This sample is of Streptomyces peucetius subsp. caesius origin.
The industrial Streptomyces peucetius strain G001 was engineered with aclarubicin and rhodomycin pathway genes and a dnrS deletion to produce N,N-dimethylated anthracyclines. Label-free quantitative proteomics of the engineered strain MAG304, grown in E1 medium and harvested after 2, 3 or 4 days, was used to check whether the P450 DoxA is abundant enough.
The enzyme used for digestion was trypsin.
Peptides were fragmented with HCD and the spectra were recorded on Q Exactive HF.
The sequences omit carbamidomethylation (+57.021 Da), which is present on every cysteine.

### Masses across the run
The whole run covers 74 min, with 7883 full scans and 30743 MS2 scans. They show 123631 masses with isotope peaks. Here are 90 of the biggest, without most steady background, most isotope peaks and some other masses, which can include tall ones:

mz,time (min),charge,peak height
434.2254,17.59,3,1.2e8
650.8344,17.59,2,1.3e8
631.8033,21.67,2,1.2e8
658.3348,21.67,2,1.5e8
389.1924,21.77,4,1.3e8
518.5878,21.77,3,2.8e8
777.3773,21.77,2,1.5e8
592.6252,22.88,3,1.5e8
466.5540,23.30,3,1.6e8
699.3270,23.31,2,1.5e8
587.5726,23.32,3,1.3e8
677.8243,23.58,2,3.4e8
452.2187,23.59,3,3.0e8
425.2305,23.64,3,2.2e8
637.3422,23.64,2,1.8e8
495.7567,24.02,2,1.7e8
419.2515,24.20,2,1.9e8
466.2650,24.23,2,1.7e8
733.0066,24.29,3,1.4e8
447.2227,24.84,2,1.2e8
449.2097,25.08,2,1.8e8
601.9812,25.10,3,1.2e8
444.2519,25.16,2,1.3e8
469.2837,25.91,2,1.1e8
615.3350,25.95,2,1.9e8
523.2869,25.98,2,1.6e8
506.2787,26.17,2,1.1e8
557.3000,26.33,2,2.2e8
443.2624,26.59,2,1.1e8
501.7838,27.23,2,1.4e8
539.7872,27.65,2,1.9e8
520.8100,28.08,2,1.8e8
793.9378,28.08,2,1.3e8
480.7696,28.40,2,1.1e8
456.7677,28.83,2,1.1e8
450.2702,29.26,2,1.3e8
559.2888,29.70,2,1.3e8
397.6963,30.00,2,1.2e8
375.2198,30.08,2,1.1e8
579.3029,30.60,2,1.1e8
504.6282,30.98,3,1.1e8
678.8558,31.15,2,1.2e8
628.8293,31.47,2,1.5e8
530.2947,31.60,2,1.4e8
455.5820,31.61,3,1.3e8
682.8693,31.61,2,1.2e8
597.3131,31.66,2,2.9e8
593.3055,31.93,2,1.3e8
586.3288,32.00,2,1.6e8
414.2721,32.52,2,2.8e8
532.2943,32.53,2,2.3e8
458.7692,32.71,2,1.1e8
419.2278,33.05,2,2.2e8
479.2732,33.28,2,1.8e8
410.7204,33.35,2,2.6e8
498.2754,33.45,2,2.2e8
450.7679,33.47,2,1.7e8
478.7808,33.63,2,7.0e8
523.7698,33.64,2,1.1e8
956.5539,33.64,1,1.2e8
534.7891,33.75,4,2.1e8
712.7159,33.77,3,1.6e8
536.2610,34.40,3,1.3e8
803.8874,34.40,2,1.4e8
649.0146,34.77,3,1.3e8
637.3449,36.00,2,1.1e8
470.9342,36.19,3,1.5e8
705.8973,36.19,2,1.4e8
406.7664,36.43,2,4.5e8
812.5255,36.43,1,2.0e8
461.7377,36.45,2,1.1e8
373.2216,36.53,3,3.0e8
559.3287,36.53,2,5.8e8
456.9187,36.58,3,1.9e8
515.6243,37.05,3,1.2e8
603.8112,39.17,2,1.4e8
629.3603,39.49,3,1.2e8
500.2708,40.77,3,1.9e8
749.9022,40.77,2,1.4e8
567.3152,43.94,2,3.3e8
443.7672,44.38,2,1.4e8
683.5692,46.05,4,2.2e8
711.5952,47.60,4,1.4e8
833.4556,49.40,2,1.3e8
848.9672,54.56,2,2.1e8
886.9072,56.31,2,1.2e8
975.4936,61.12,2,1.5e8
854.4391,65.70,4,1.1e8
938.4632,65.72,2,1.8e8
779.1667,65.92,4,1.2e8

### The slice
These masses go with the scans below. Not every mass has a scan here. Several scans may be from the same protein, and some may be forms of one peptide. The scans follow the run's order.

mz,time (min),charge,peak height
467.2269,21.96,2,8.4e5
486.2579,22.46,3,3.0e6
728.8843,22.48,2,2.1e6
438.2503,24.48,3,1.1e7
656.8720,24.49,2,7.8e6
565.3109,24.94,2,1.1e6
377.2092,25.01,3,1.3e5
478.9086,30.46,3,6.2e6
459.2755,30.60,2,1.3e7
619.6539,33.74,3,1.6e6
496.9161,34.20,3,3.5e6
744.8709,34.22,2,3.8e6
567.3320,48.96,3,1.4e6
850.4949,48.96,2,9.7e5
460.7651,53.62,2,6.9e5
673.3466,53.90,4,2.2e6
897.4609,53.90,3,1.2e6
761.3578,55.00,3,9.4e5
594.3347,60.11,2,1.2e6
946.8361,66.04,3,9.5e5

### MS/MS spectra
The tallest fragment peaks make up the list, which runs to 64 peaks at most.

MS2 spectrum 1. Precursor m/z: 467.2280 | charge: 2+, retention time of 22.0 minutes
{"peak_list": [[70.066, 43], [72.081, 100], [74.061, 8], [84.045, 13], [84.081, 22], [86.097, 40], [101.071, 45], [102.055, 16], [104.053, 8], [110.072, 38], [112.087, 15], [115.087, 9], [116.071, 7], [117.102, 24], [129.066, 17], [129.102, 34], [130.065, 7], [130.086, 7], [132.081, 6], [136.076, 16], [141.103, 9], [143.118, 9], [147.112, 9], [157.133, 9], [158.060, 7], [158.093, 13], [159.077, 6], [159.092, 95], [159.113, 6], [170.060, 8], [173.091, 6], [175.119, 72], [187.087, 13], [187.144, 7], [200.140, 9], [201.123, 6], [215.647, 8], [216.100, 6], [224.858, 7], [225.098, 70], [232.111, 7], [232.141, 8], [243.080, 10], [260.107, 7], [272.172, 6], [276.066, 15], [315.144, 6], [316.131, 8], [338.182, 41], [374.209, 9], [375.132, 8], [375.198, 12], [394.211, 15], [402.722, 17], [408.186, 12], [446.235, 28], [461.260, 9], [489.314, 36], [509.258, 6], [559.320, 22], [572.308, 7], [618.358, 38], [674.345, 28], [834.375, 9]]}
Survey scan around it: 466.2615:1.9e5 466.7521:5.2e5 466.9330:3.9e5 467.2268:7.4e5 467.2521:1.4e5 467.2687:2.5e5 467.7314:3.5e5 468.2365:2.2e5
Top candidate: VCDIAAER
ID confidence: 99%
Peak labels:
72.081	imm V
175.119	y1
86.097	imm L/I
674.345	y6
446.235	y4
559.320	y5
102.055	imm E
112.087	imm R-NH3
158.093	y1-NH3
84.045	imm E-H2O
375.198	y3
834.375	y7
375.132	b3
260.107	b2
232.111	a2

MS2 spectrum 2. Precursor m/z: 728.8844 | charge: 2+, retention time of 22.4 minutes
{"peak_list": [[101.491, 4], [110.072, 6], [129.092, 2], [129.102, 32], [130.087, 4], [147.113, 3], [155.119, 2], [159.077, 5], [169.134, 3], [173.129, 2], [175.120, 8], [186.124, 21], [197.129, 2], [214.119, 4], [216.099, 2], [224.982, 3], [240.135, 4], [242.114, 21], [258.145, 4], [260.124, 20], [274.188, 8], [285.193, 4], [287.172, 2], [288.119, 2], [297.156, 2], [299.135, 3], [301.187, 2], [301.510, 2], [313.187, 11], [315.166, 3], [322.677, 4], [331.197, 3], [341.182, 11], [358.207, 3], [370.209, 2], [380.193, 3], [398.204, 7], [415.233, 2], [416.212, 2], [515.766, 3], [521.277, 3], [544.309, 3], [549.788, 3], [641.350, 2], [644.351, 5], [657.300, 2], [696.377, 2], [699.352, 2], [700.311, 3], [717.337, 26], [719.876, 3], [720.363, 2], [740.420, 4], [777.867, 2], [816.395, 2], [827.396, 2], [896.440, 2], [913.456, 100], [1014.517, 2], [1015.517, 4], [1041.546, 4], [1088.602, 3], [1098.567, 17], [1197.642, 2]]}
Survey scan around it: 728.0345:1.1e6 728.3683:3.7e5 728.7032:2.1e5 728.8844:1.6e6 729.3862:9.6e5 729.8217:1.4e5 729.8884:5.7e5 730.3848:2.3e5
Top candidate: TGTVGKPVPGCEVR
ID confidence: 99%
Peak labels:
913.456	y8
717.337	y6
242.114	b3-H2O
186.124	internal GK
260.124	b3
1098.567	y10
341.182	b4-H2O
175.120	y1
274.188	y2
398.204	b5-H2O
159.077	b2
240.135	internal GTV-H2O
740.420	b8
1041.546	y9
285.193	internal VGK
258.145	internal GTV
719.876	precursor-H2O^2
549.788	y10^2
700.311	y6-NH3
544.309	b6
315.166	internal GTVG
521.277	y9^2
169.134	internal PV-CO
896.440	y8-NH3
1197.642	y11
416.212	b5
816.395	y7
720.363	precursor-NH3^2
641.350	b7
197.129	internal PV

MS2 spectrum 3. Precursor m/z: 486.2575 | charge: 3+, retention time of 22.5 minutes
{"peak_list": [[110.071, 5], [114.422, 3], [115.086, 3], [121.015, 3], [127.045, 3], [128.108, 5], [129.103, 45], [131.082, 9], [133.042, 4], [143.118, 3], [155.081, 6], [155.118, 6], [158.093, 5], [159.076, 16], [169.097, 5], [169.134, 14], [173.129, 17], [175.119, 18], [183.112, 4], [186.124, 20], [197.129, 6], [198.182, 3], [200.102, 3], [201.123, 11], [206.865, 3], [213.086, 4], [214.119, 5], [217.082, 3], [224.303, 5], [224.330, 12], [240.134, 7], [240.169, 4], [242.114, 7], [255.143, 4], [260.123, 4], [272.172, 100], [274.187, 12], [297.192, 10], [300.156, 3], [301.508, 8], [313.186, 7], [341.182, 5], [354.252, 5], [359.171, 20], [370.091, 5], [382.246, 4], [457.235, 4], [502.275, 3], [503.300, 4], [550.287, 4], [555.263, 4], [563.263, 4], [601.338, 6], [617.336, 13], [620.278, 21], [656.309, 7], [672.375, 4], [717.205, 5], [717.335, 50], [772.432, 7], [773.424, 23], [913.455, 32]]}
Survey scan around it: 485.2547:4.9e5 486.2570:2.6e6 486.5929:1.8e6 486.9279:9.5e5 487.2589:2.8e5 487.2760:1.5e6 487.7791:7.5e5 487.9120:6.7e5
The same neutral mass as scan 2, at another charge and at about the same time. The peaks in common include scan 2's b2, b3, y1, y2, y6 and y8.
Top candidate: TGTVGKPVPGCEVR
ID confidence: 99%
Peak labels:
717.335	y6
913.455	y8
620.278	y5
359.171	y6^2
175.119	y1
159.076	b2
274.187	y2
131.082	a2
242.114	b3-H2O
341.182	b4-H2O
158.093	y1-NH3
457.235	y8^2
260.123	b3
382.246	internal VGKP
133.042	imm C(cam)
563.263	y4

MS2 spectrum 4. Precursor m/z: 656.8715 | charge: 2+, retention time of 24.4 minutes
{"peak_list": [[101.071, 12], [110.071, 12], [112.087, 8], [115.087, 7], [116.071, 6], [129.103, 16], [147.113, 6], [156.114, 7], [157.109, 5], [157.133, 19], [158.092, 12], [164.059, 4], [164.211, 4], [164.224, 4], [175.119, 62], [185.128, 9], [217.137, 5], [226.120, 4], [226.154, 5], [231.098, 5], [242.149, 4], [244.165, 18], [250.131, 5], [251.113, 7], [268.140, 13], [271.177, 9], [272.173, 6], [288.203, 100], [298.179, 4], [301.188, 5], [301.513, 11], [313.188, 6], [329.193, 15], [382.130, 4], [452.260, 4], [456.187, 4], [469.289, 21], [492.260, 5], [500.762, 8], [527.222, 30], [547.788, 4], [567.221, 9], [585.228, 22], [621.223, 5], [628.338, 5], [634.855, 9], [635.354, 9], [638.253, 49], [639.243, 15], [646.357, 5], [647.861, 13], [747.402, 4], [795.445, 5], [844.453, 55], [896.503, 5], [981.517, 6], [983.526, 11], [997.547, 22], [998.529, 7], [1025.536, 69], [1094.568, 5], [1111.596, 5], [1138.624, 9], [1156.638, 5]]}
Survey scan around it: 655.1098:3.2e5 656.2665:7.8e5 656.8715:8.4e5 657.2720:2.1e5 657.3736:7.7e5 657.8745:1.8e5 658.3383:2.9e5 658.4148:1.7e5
Top candidate: ALQRPTGATEIR
ID confidence: 99%
Peak labels:
288.203	y2
1025.536	b10
175.119	y1
844.453	y8
997.547	a10
469.289	b4
157.133	a2
647.861	precursor-H2O^2
101.071	imm Q
158.092	y1-NH3
983.526	y9-NH3
271.177	y2-NH3
185.128	b2
1138.624	b11
112.087	imm R-NH3
313.188	b3
646.357	y6
795.445	b8
1111.596	y10-NH3
231.098	internal TE
896.503	b9
157.109	y1-H2O
628.338	y6-H2O
242.149	internal LQ
747.402	y7
452.260	b4-NH3

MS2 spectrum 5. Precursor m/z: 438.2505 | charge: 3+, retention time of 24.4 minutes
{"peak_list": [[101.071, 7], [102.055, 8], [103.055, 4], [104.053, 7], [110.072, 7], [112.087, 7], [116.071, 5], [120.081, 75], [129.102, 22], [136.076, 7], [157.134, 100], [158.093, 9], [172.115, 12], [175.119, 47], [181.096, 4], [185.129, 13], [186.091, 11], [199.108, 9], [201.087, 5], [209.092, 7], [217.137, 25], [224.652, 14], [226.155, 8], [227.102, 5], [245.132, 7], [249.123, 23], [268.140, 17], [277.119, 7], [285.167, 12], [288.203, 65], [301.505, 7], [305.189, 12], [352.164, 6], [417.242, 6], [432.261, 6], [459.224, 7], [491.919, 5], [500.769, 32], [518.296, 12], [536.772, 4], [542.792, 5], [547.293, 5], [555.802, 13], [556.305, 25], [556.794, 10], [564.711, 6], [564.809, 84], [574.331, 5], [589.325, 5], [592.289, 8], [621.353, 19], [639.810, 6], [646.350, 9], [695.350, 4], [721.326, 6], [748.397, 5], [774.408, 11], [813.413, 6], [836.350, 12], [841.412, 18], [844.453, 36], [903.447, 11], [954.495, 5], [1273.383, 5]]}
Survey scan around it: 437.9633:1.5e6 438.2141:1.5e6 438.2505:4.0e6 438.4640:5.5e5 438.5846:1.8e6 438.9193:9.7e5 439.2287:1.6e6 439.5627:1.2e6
The same neutral mass as scan 4, in a different charge state and at about the same time. The peaks in common include scan 4's b2, y1, y2, y6 and y8.
Top candidate: ALQRPTGATEIR
ID confidence: 99%
Peak labels:
157.134	a2
564.809	y10^2
288.203	y2
175.119	y1
844.453	y8
621.353	y11^2
185.129	b2
555.802	y10-H2O^2
285.167	internal QR
518.296	y4
158.093	y1-NH3
199.108	internal PT
646.350	y6
102.055	imm E
101.071	imm Q
112.087	imm R-NH3
417.242	y3
589.325	y5
181.096	internal PT-H2O

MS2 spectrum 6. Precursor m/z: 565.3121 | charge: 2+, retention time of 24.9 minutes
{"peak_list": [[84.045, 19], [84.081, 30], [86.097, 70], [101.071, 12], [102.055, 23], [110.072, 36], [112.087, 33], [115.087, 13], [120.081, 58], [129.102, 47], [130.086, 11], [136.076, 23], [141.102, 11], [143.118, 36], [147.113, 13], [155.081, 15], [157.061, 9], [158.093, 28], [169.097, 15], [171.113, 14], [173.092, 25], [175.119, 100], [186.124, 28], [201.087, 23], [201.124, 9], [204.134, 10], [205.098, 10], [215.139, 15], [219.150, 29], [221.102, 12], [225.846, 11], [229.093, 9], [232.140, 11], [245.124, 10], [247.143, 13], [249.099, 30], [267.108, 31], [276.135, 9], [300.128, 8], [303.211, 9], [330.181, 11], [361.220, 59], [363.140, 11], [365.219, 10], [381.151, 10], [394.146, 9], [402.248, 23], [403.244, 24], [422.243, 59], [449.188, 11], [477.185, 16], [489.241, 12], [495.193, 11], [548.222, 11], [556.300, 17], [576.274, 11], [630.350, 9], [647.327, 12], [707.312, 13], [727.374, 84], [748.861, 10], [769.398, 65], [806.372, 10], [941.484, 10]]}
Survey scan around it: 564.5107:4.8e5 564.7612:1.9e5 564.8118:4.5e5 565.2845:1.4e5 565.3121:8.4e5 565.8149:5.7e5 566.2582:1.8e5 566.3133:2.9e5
Top candidate: FVRPGPDVSR
ID confidence: 90%
Peak labels:
175.119	y1
727.374	y7
769.398	b7
361.220	y3
120.081	imm F
112.087	imm R-NH3
219.150	a2
158.093	y1-NH3
403.244	b3
556.300	precursor-H2O^2
247.143	b2
245.124	y2-NH3

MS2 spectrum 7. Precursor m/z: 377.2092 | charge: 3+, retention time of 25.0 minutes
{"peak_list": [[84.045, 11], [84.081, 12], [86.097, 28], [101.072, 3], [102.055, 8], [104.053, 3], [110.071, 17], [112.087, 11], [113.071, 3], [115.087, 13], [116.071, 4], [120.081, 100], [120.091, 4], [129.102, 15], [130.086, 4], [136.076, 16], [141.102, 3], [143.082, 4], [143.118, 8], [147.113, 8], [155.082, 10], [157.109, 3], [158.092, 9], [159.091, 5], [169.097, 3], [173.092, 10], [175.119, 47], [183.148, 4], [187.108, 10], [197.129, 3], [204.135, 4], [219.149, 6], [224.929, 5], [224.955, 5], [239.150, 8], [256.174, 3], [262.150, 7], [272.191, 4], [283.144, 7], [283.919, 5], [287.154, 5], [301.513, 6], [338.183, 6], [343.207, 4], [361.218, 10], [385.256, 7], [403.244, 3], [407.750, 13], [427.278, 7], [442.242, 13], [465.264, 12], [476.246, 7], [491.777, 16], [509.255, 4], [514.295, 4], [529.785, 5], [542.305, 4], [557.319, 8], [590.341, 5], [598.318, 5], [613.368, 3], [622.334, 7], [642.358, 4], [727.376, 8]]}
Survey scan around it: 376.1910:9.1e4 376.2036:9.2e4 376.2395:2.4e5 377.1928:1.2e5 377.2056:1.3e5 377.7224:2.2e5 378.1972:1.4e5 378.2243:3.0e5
The same neutral mass as scan 6, in a different charge state and at about the same time. The peaks in common include that scan's b3, y1, y3 and y7.
Top candidate: FVRPGPDVSR
ID confidence: 99%
Peak labels:
120.081	imm F
175.119	y1
491.777	y9^2
442.242	y8^2
112.087	imm R-NH3
155.082	internal PG
361.218	y3
187.108	internal VS
158.092	y1-NH3
557.319	b5
727.376	y7
262.150	y2
476.246	y4
219.149	a2
287.154	y5^2
343.207	y3-H2O
157.109	y1-H2O
403.244	b3
169.097	internal VS-H2O
256.174	internal VR

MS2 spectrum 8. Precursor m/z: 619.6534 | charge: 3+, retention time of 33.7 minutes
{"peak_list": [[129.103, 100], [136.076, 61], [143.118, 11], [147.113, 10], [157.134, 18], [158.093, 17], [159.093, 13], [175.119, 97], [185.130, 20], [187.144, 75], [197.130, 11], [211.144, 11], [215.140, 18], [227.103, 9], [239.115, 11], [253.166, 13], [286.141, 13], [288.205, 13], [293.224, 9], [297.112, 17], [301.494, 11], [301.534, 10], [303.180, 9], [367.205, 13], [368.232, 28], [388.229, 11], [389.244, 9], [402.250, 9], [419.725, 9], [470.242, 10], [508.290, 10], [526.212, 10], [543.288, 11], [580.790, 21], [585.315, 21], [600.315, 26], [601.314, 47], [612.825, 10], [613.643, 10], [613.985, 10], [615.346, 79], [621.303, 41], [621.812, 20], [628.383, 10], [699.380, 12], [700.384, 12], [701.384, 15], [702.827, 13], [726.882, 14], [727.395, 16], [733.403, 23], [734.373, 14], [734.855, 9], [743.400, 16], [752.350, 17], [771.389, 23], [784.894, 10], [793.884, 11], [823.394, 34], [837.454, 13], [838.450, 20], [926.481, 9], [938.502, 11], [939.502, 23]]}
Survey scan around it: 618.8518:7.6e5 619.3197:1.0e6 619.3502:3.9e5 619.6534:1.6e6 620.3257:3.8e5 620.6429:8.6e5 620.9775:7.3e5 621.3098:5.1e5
Top candidate: LRDAWEAAGRDPETLR via the M+1 peak
ID confidence: 85%
Runners-up: other (15%)
Peak labels:
175.119	y1
615.346	y5
621.303	b11^2
771.389	b6
158.093	y1-NH3
253.166	b2-NH3
288.205	y2
367.205	b3-H2O
159.093	imm W
793.884	y14^2
543.288	y10^2
613.643	precursor-NH3^3
926.481	y8-NH3
389.244	y3

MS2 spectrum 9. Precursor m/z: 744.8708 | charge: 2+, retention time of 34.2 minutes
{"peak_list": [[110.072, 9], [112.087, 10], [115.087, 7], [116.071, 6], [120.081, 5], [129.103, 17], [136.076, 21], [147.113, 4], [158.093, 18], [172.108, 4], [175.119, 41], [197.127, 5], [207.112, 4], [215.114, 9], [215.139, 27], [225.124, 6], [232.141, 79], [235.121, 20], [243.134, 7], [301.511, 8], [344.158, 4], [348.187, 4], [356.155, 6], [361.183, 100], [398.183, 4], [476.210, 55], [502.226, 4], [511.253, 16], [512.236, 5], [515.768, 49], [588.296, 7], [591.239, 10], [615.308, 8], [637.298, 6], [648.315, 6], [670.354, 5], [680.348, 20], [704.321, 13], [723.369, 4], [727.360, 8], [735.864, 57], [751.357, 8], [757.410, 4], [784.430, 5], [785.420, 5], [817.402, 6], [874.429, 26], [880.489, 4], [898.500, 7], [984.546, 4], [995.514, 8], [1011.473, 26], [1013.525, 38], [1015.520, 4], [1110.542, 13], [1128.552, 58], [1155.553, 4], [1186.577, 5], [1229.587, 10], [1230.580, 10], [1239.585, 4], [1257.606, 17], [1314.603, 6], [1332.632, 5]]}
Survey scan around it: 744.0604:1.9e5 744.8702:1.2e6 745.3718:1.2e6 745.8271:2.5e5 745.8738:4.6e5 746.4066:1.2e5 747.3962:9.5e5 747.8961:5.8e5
Top candidate: ELTDRGLLDDEGR
ID confidence: 99%
Peak labels:
361.183	y3
232.141	y2
1128.552	b10
735.864	precursor-H2O^2
476.210	y4
515.768	y9^2
175.119	y1
1013.525	b9
215.139	a2
874.429	y8
680.348	y12^2
158.093	y1-NH3
1257.606	b11
704.321	y6
1110.542	b10-H2O
1230.580	y11-NH3+i
591.239	y5
1229.587	y11-NH3
112.087	imm R-NH3
215.114	y2-NH3
995.514	b9-H2O
615.308	b5
898.500	b8
243.134	b2
817.402	y7
225.124	b2-H2O
785.420	b7
1239.585	b11-H2O
344.158	y3-NH3
880.489	b8-H2O

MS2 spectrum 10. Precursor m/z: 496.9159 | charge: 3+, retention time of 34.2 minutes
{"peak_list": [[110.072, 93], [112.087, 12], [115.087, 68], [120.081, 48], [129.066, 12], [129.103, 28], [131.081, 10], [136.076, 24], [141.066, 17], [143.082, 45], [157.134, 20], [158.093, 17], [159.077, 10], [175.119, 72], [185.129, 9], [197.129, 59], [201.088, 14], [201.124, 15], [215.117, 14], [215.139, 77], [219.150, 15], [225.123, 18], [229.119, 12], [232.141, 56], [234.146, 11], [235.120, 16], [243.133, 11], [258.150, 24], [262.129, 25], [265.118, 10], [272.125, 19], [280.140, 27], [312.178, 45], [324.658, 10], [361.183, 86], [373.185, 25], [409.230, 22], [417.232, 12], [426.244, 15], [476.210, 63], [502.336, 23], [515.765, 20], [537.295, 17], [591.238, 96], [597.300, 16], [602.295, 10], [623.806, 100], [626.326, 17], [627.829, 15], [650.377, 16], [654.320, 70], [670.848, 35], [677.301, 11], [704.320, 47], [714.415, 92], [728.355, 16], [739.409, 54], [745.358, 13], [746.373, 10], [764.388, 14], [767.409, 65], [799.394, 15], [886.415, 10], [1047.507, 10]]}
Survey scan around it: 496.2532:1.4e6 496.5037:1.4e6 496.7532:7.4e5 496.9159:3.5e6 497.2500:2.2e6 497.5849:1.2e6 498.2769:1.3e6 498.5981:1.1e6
Same neutral mass as scan 9, in a different charge state and at about the same time. Shared peaks include scan 9's b2, y1, y2, y3, y4, y5, y6 and y9^2.
Top candidate: ELTDRGLLDDEGR
ID confidence: 99%
Peak labels:
623.806	y11^2
591.238	y5
361.183	y3
215.139	a2
175.119	y1
654.320	b6-H2O
767.409	b7-H2O
476.210	y4
232.141	y2
704.320	y6
373.185	internal TDR
515.765	y9^2
225.123	b2-H2O
158.093	y1-NH3
597.300	b5-H2O
799.394	y7-H2O
201.124	internal LD-CO
215.117	y2-NH3
229.119	internal LD
112.087	imm R-NH3
243.133	b2

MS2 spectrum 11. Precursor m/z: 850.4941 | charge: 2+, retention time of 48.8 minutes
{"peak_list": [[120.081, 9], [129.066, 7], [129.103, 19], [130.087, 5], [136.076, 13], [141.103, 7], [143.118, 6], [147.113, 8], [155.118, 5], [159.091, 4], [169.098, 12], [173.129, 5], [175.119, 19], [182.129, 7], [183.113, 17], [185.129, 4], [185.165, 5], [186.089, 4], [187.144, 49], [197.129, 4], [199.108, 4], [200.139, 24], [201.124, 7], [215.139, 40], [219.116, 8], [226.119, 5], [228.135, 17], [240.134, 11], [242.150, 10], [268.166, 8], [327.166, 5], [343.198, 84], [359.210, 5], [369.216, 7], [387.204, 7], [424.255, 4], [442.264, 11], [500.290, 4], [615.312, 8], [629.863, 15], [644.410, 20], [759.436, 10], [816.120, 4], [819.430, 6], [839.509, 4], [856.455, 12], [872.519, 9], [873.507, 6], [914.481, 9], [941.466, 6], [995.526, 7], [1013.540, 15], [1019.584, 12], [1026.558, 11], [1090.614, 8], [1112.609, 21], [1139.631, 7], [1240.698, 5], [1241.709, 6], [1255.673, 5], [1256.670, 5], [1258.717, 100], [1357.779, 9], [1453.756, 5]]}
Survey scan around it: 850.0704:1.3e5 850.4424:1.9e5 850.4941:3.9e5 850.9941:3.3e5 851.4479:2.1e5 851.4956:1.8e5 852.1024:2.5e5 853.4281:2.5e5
Top candidate: TLQVPAAFIDGNKVVK
ID confidence: 99%
Peak labels:
1258.717	y12
343.198	b3
187.144	a2
215.139	b2
200.139	internal QV-CO
644.410	y6
129.103	y1-H2O
228.135	internal QV
629.863	y12^2
1019.584	y9
169.098	internal PA
240.134	internal PAA
442.264	b4
242.150	internal LQ
759.436	y7
120.081	imm F
1357.779	y13
872.519	y8
147.113	y1
268.166	internal VPA
615.312	internal PAAFID
141.103	internal PA-CO
387.204	internal PAAF
1241.709	y12-H2O+i
1240.698	y12-H2O
130.087	y1-NH3
500.290	internal PAAFI
197.129	b2-H2O
424.255	b4-H2O

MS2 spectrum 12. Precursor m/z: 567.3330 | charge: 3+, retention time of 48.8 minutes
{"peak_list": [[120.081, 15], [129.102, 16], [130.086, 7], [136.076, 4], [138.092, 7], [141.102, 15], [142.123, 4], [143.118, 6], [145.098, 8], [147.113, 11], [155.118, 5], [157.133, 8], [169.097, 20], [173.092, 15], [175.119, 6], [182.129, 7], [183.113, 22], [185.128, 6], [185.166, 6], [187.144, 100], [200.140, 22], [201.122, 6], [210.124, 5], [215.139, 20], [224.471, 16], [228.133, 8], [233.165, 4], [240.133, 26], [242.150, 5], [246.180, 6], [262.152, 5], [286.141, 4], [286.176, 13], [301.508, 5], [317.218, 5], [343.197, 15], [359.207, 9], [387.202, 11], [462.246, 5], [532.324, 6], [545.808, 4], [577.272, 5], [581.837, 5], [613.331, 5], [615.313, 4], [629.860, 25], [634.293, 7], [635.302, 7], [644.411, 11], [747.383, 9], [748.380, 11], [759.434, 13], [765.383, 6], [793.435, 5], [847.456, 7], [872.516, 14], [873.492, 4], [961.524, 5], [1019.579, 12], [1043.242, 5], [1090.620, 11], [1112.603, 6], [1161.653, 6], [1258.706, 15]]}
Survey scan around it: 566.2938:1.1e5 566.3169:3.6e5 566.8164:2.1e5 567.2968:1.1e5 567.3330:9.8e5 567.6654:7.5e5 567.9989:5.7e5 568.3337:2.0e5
Same neutral mass as scan 11, in a different charge state and at about the same time. The peaks in common include scan 11's b3, y1, y6, y7, y8, y9, y12 and y12^2.
Top candidate: TLQVPAAFIDGNKVVK
ID confidence: 99%
Peak labels:
187.144	a2
240.133	internal PAA
629.860	y12^2
200.140	internal QV-CO
169.097	internal PA
215.139	b2
129.102	y1-H2O
1258.706	y12
120.081	imm F
343.197	b3
141.102	internal PA-CO
872.516	y8
759.434	y7
1019.579	y9
644.411	y6
387.202	internal PAAF
1090.620	y10
147.113	y1
228.133	internal QV
130.086	y1-NH3
246.180	y2
1161.653	y11
242.150	internal LQ
286.141	internal IDG
615.313	internal PAAFID

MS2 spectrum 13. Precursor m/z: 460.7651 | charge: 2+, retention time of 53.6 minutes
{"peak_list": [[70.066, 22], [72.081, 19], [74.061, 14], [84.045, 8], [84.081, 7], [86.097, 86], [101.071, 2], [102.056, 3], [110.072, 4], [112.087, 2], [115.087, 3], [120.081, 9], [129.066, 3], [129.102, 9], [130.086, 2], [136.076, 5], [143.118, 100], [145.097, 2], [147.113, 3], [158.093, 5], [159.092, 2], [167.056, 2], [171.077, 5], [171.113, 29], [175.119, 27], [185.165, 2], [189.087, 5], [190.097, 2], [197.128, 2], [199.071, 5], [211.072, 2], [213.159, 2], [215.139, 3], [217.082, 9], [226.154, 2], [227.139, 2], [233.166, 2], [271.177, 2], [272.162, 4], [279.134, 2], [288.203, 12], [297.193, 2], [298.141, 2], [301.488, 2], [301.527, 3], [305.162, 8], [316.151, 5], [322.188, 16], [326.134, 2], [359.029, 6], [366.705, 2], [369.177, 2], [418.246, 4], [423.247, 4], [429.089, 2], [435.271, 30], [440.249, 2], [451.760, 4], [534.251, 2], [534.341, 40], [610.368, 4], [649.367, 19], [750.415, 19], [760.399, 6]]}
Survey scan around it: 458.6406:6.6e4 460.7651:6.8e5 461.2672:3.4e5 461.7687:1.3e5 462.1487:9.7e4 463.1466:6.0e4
Top candidate: GLTDVLFR
ID confidence: 99%
Peak labels:
143.118	a2
86.097	imm L/I
534.341	y4
435.271	y3
171.113	b2
175.119	y1
750.415	y6
649.367	y5
72.081	imm V
322.188	y2
74.061	imm T
217.082	internal TD
120.081	imm F
305.162	y2-NH3
199.071	internal TD-H2O
189.087	internal TD-CO
316.151	internal TDV
158.093	y1-NH3
418.246	y3-NH3
451.760	precursor-H2O^2
423.247	y7-H2O^2
272.162	b3
215.139	internal LT
366.705	y6-H2O^2
298.141	internal TDV-H2O
112.087	imm R-NH3
369.177	b4-H2O
197.128	internal LT-H2O
185.165	internal VL-CO
213.159	internal VL

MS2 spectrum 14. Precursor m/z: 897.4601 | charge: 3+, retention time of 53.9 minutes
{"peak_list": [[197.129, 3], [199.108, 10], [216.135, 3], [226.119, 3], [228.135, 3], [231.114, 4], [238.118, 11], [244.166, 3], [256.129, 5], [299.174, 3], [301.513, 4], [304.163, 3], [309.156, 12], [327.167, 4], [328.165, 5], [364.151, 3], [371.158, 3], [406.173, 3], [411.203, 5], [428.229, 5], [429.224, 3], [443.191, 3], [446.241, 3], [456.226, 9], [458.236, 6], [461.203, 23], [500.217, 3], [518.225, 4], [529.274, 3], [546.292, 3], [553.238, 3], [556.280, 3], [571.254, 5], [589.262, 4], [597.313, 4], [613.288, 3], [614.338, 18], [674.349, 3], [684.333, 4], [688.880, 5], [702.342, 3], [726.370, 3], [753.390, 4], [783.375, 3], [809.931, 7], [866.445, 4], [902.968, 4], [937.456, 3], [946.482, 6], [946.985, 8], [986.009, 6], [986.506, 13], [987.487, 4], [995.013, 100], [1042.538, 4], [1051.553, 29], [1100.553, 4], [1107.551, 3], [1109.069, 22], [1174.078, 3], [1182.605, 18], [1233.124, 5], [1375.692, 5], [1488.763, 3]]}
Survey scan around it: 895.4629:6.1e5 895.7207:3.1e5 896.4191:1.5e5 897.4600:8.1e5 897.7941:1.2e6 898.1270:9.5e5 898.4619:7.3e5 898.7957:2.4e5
Top candidate: AGPTFDLPSGELELGVGIHGEPGRER
ID confidence: 99%
Peak labels:
995.013	y19^2
1051.553	y20^2
461.203	internal PTFD
1109.069	y21^2
1182.605	y22^2
614.338	y5
986.506	y19-NH3^2
309.156	b4-H2O
238.118	internal GPT-H2O
199.108	internal PT
456.226	b5-H2O
946.985	y18^2+i
809.931	y15^2
946.482	y18^2
986.009	y19-H2O^2
571.254	b6-H2O
256.129	internal GPT
688.880	y13^2
1233.124	y23^2
684.333	b7-H2O
1100.553	y21-NH3^2
1042.538	y20-H2O^2
902.968	y17^2
753.390	y14^2
597.313	y5-NH3
589.262	b6
327.167	b4
364.151	internal TFD
299.174	a4
702.342	b7
226.119	b3
783.375	y7-NH3
371.158	internal PSGE
937.456	y8
674.349	a7
1107.551	y10
1488.763	y14-NH3
1174.078	y22-NH3^2
304.163	y2

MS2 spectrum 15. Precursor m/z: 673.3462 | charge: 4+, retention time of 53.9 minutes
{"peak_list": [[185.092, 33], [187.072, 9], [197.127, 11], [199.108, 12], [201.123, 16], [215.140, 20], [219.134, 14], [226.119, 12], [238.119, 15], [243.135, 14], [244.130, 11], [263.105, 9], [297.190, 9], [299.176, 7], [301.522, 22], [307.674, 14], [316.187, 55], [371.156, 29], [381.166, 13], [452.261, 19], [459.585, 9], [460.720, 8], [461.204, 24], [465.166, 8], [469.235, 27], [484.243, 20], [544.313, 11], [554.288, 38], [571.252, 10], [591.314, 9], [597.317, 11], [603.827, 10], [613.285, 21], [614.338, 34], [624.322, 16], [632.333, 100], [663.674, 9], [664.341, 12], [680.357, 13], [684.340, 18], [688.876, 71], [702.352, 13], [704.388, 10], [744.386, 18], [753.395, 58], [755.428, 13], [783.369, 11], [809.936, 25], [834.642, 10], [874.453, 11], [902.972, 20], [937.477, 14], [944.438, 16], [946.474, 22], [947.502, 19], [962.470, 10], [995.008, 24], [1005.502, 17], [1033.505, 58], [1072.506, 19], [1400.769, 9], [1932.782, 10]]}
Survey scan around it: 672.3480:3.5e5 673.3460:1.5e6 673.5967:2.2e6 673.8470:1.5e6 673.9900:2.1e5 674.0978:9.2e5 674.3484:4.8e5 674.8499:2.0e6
Same neutral mass as scan 14, at another charge and at about the same time. The peaks in common include scan 14's y5, y8, y13^2, y14^2, y15^2, y17^2, y18^2 and y19^2.
Top candidate: AGPTFDLPSGELELGVGIHGEPGRER
ID confidence: 99%
Peak labels:
632.333	y12^2
688.876	y13^2
1033.505	y9-NH3
753.395	y14^2
554.288	y10^2
614.338	y5
185.092	internal PS
371.156	internal PSGE
469.235	y8^2
809.936	y15^2
461.204	internal PTFD
995.008	y19^2
946.474	y18^2
613.285	internal PSGELE
902.972	y17^2
484.243	internal PSGEL
215.140	internal EL-CO
1072.506	b11
744.386	y14-H2O^2
684.340	b7-H2O
243.135	internal EL
307.674	y5^2
937.477	y8
680.357	y13-NH3^2
702.352	b7
226.119	b3
199.108	internal PT
597.317	y5-NH3
783.369	y7-NH3
874.453	y16^2
571.252	b6-H2O
603.827	y11^2
263.105	internal FD
459.585	y13^3
663.674	y19^3
187.072	internal GE
460.720	y8-NH3^2

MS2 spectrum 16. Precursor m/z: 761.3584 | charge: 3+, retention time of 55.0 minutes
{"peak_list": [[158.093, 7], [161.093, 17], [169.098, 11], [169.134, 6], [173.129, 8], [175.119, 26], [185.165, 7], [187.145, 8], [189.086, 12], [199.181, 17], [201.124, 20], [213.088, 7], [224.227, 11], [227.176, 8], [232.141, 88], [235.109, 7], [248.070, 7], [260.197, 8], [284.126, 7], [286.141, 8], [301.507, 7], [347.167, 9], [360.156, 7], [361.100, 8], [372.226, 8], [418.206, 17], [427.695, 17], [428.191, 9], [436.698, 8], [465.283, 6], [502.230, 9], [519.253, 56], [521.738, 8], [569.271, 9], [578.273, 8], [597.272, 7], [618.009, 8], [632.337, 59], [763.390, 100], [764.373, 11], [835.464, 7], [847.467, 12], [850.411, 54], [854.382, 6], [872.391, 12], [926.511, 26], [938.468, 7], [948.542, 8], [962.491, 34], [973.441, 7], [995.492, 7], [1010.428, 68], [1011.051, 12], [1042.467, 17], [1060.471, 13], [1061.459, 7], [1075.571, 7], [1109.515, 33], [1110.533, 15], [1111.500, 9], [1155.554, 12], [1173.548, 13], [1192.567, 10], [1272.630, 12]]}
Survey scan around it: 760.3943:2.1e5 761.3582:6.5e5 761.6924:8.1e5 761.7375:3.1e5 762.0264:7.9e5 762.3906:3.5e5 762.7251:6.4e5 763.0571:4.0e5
Top candidate: TSPSSHFTQSLVCSMLTADGR
ID confidence: 85%
Runners-up: TSPSSHFQTSLVCSMLTADGR (10%)
Two adjacent residues could be the other way round.
Peak labels (best match):
763.390	y7
232.141	y2
1010.428	y9
632.337	y6
519.253	y5
850.411	y8
1109.515	y10
175.119	y1
201.124	internal SL
418.206	y4
1042.467	b10-H2O
161.093	a2
1173.548	b11
1060.471	b10
189.086	b2
1272.630	b12
1155.554	b11-H2O
569.271	a6
502.230	y5-NH3
347.167	y3
578.273	b11-H2O^2
521.738	b10-H2O^2
286.141	b3
173.129	internal SL-CO
158.093	y1-NH3
597.272	b6
973.441	b9
248.070	internal CS

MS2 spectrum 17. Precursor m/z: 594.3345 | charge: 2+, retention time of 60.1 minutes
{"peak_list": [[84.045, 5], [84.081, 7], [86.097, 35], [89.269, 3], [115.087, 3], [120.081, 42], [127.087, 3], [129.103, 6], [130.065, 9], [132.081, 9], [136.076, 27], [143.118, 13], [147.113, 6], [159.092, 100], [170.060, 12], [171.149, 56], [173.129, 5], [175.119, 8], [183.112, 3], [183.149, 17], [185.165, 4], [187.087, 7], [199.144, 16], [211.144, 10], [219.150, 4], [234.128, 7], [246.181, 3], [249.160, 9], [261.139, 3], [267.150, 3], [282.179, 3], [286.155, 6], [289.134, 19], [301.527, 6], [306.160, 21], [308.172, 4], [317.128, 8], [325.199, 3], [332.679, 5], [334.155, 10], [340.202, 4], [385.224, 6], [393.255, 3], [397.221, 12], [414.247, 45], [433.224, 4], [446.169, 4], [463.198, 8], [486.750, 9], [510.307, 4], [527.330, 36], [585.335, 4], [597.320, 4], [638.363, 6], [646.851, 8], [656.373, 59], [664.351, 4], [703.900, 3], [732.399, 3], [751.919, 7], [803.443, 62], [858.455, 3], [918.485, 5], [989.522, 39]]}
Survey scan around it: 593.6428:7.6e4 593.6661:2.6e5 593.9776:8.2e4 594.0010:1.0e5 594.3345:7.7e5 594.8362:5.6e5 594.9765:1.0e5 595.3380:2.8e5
Top candidate: VVWFELPARA
ID confidence: 99%
Peak labels:
159.092	imm W
803.443	y7
656.373	y6
171.149	a2
414.247	y4
120.081	imm F
989.522	y8
527.330	y5
86.097	imm L/I
306.160	internal WF-CO
183.149	internal LP-CO
199.144	b2
397.221	y4-NH3
211.144	internal LP
334.155	internal WF
486.750	y8-NH3^2
463.198	internal WFE
638.363	y6-H2O
286.155	internal VW
385.224	b3
84.045	imm E-H2O
433.224	internal VWF
510.307	y5-NH3
325.199	internal PAR
282.179	internal LPA

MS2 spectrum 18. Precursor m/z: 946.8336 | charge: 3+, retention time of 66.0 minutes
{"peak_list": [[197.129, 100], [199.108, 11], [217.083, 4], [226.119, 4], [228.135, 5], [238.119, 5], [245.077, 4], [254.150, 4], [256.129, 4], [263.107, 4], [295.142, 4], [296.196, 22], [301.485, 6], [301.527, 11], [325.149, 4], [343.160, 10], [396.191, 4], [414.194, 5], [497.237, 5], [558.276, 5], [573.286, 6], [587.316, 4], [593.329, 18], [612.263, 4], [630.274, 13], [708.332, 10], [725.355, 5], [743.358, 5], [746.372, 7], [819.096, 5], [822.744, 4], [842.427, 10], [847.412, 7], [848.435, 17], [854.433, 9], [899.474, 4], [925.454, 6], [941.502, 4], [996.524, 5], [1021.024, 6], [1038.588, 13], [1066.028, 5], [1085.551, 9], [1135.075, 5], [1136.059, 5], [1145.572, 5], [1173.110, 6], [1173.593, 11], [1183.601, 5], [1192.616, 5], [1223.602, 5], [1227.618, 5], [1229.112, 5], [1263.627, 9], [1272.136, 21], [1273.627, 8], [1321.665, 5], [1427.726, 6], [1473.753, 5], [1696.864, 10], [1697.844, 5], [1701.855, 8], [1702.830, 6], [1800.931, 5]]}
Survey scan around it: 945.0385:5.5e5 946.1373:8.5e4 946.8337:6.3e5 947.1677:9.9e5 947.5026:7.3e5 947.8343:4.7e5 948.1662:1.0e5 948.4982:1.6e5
Top candidate: no confident match

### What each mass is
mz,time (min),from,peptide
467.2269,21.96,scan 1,VCDIAAER
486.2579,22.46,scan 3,TGTVGKPVPGCEVR
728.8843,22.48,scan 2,TGTVGKPVPGCEVR
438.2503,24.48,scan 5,ALQRPTGATEIR
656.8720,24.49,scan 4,ALQRPTGATEIR
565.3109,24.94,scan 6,FVRPGPDVSR
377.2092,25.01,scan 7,FVRPGPDVSR
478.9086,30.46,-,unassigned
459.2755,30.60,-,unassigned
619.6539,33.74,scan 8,LRDAWEAAGRDPETLR via the M+1 peak
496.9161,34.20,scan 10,ELTDRGLLDDEGR
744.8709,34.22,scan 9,ELTDRGLLDDEGR
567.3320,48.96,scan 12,TLQVPAAFIDGNKVVK
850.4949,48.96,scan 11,TLQVPAAFIDGNKVVK
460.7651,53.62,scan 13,GLTDVLFR
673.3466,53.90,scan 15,AGPTFDLPSGELELGVGIHGEPGRER
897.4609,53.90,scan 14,AGPTFDLPSGELELGVGIHGEPGRER
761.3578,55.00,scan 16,TSPSSHFTQSLVCSMLTADGR
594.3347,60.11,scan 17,VVWFELPARA
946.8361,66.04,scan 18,unassigned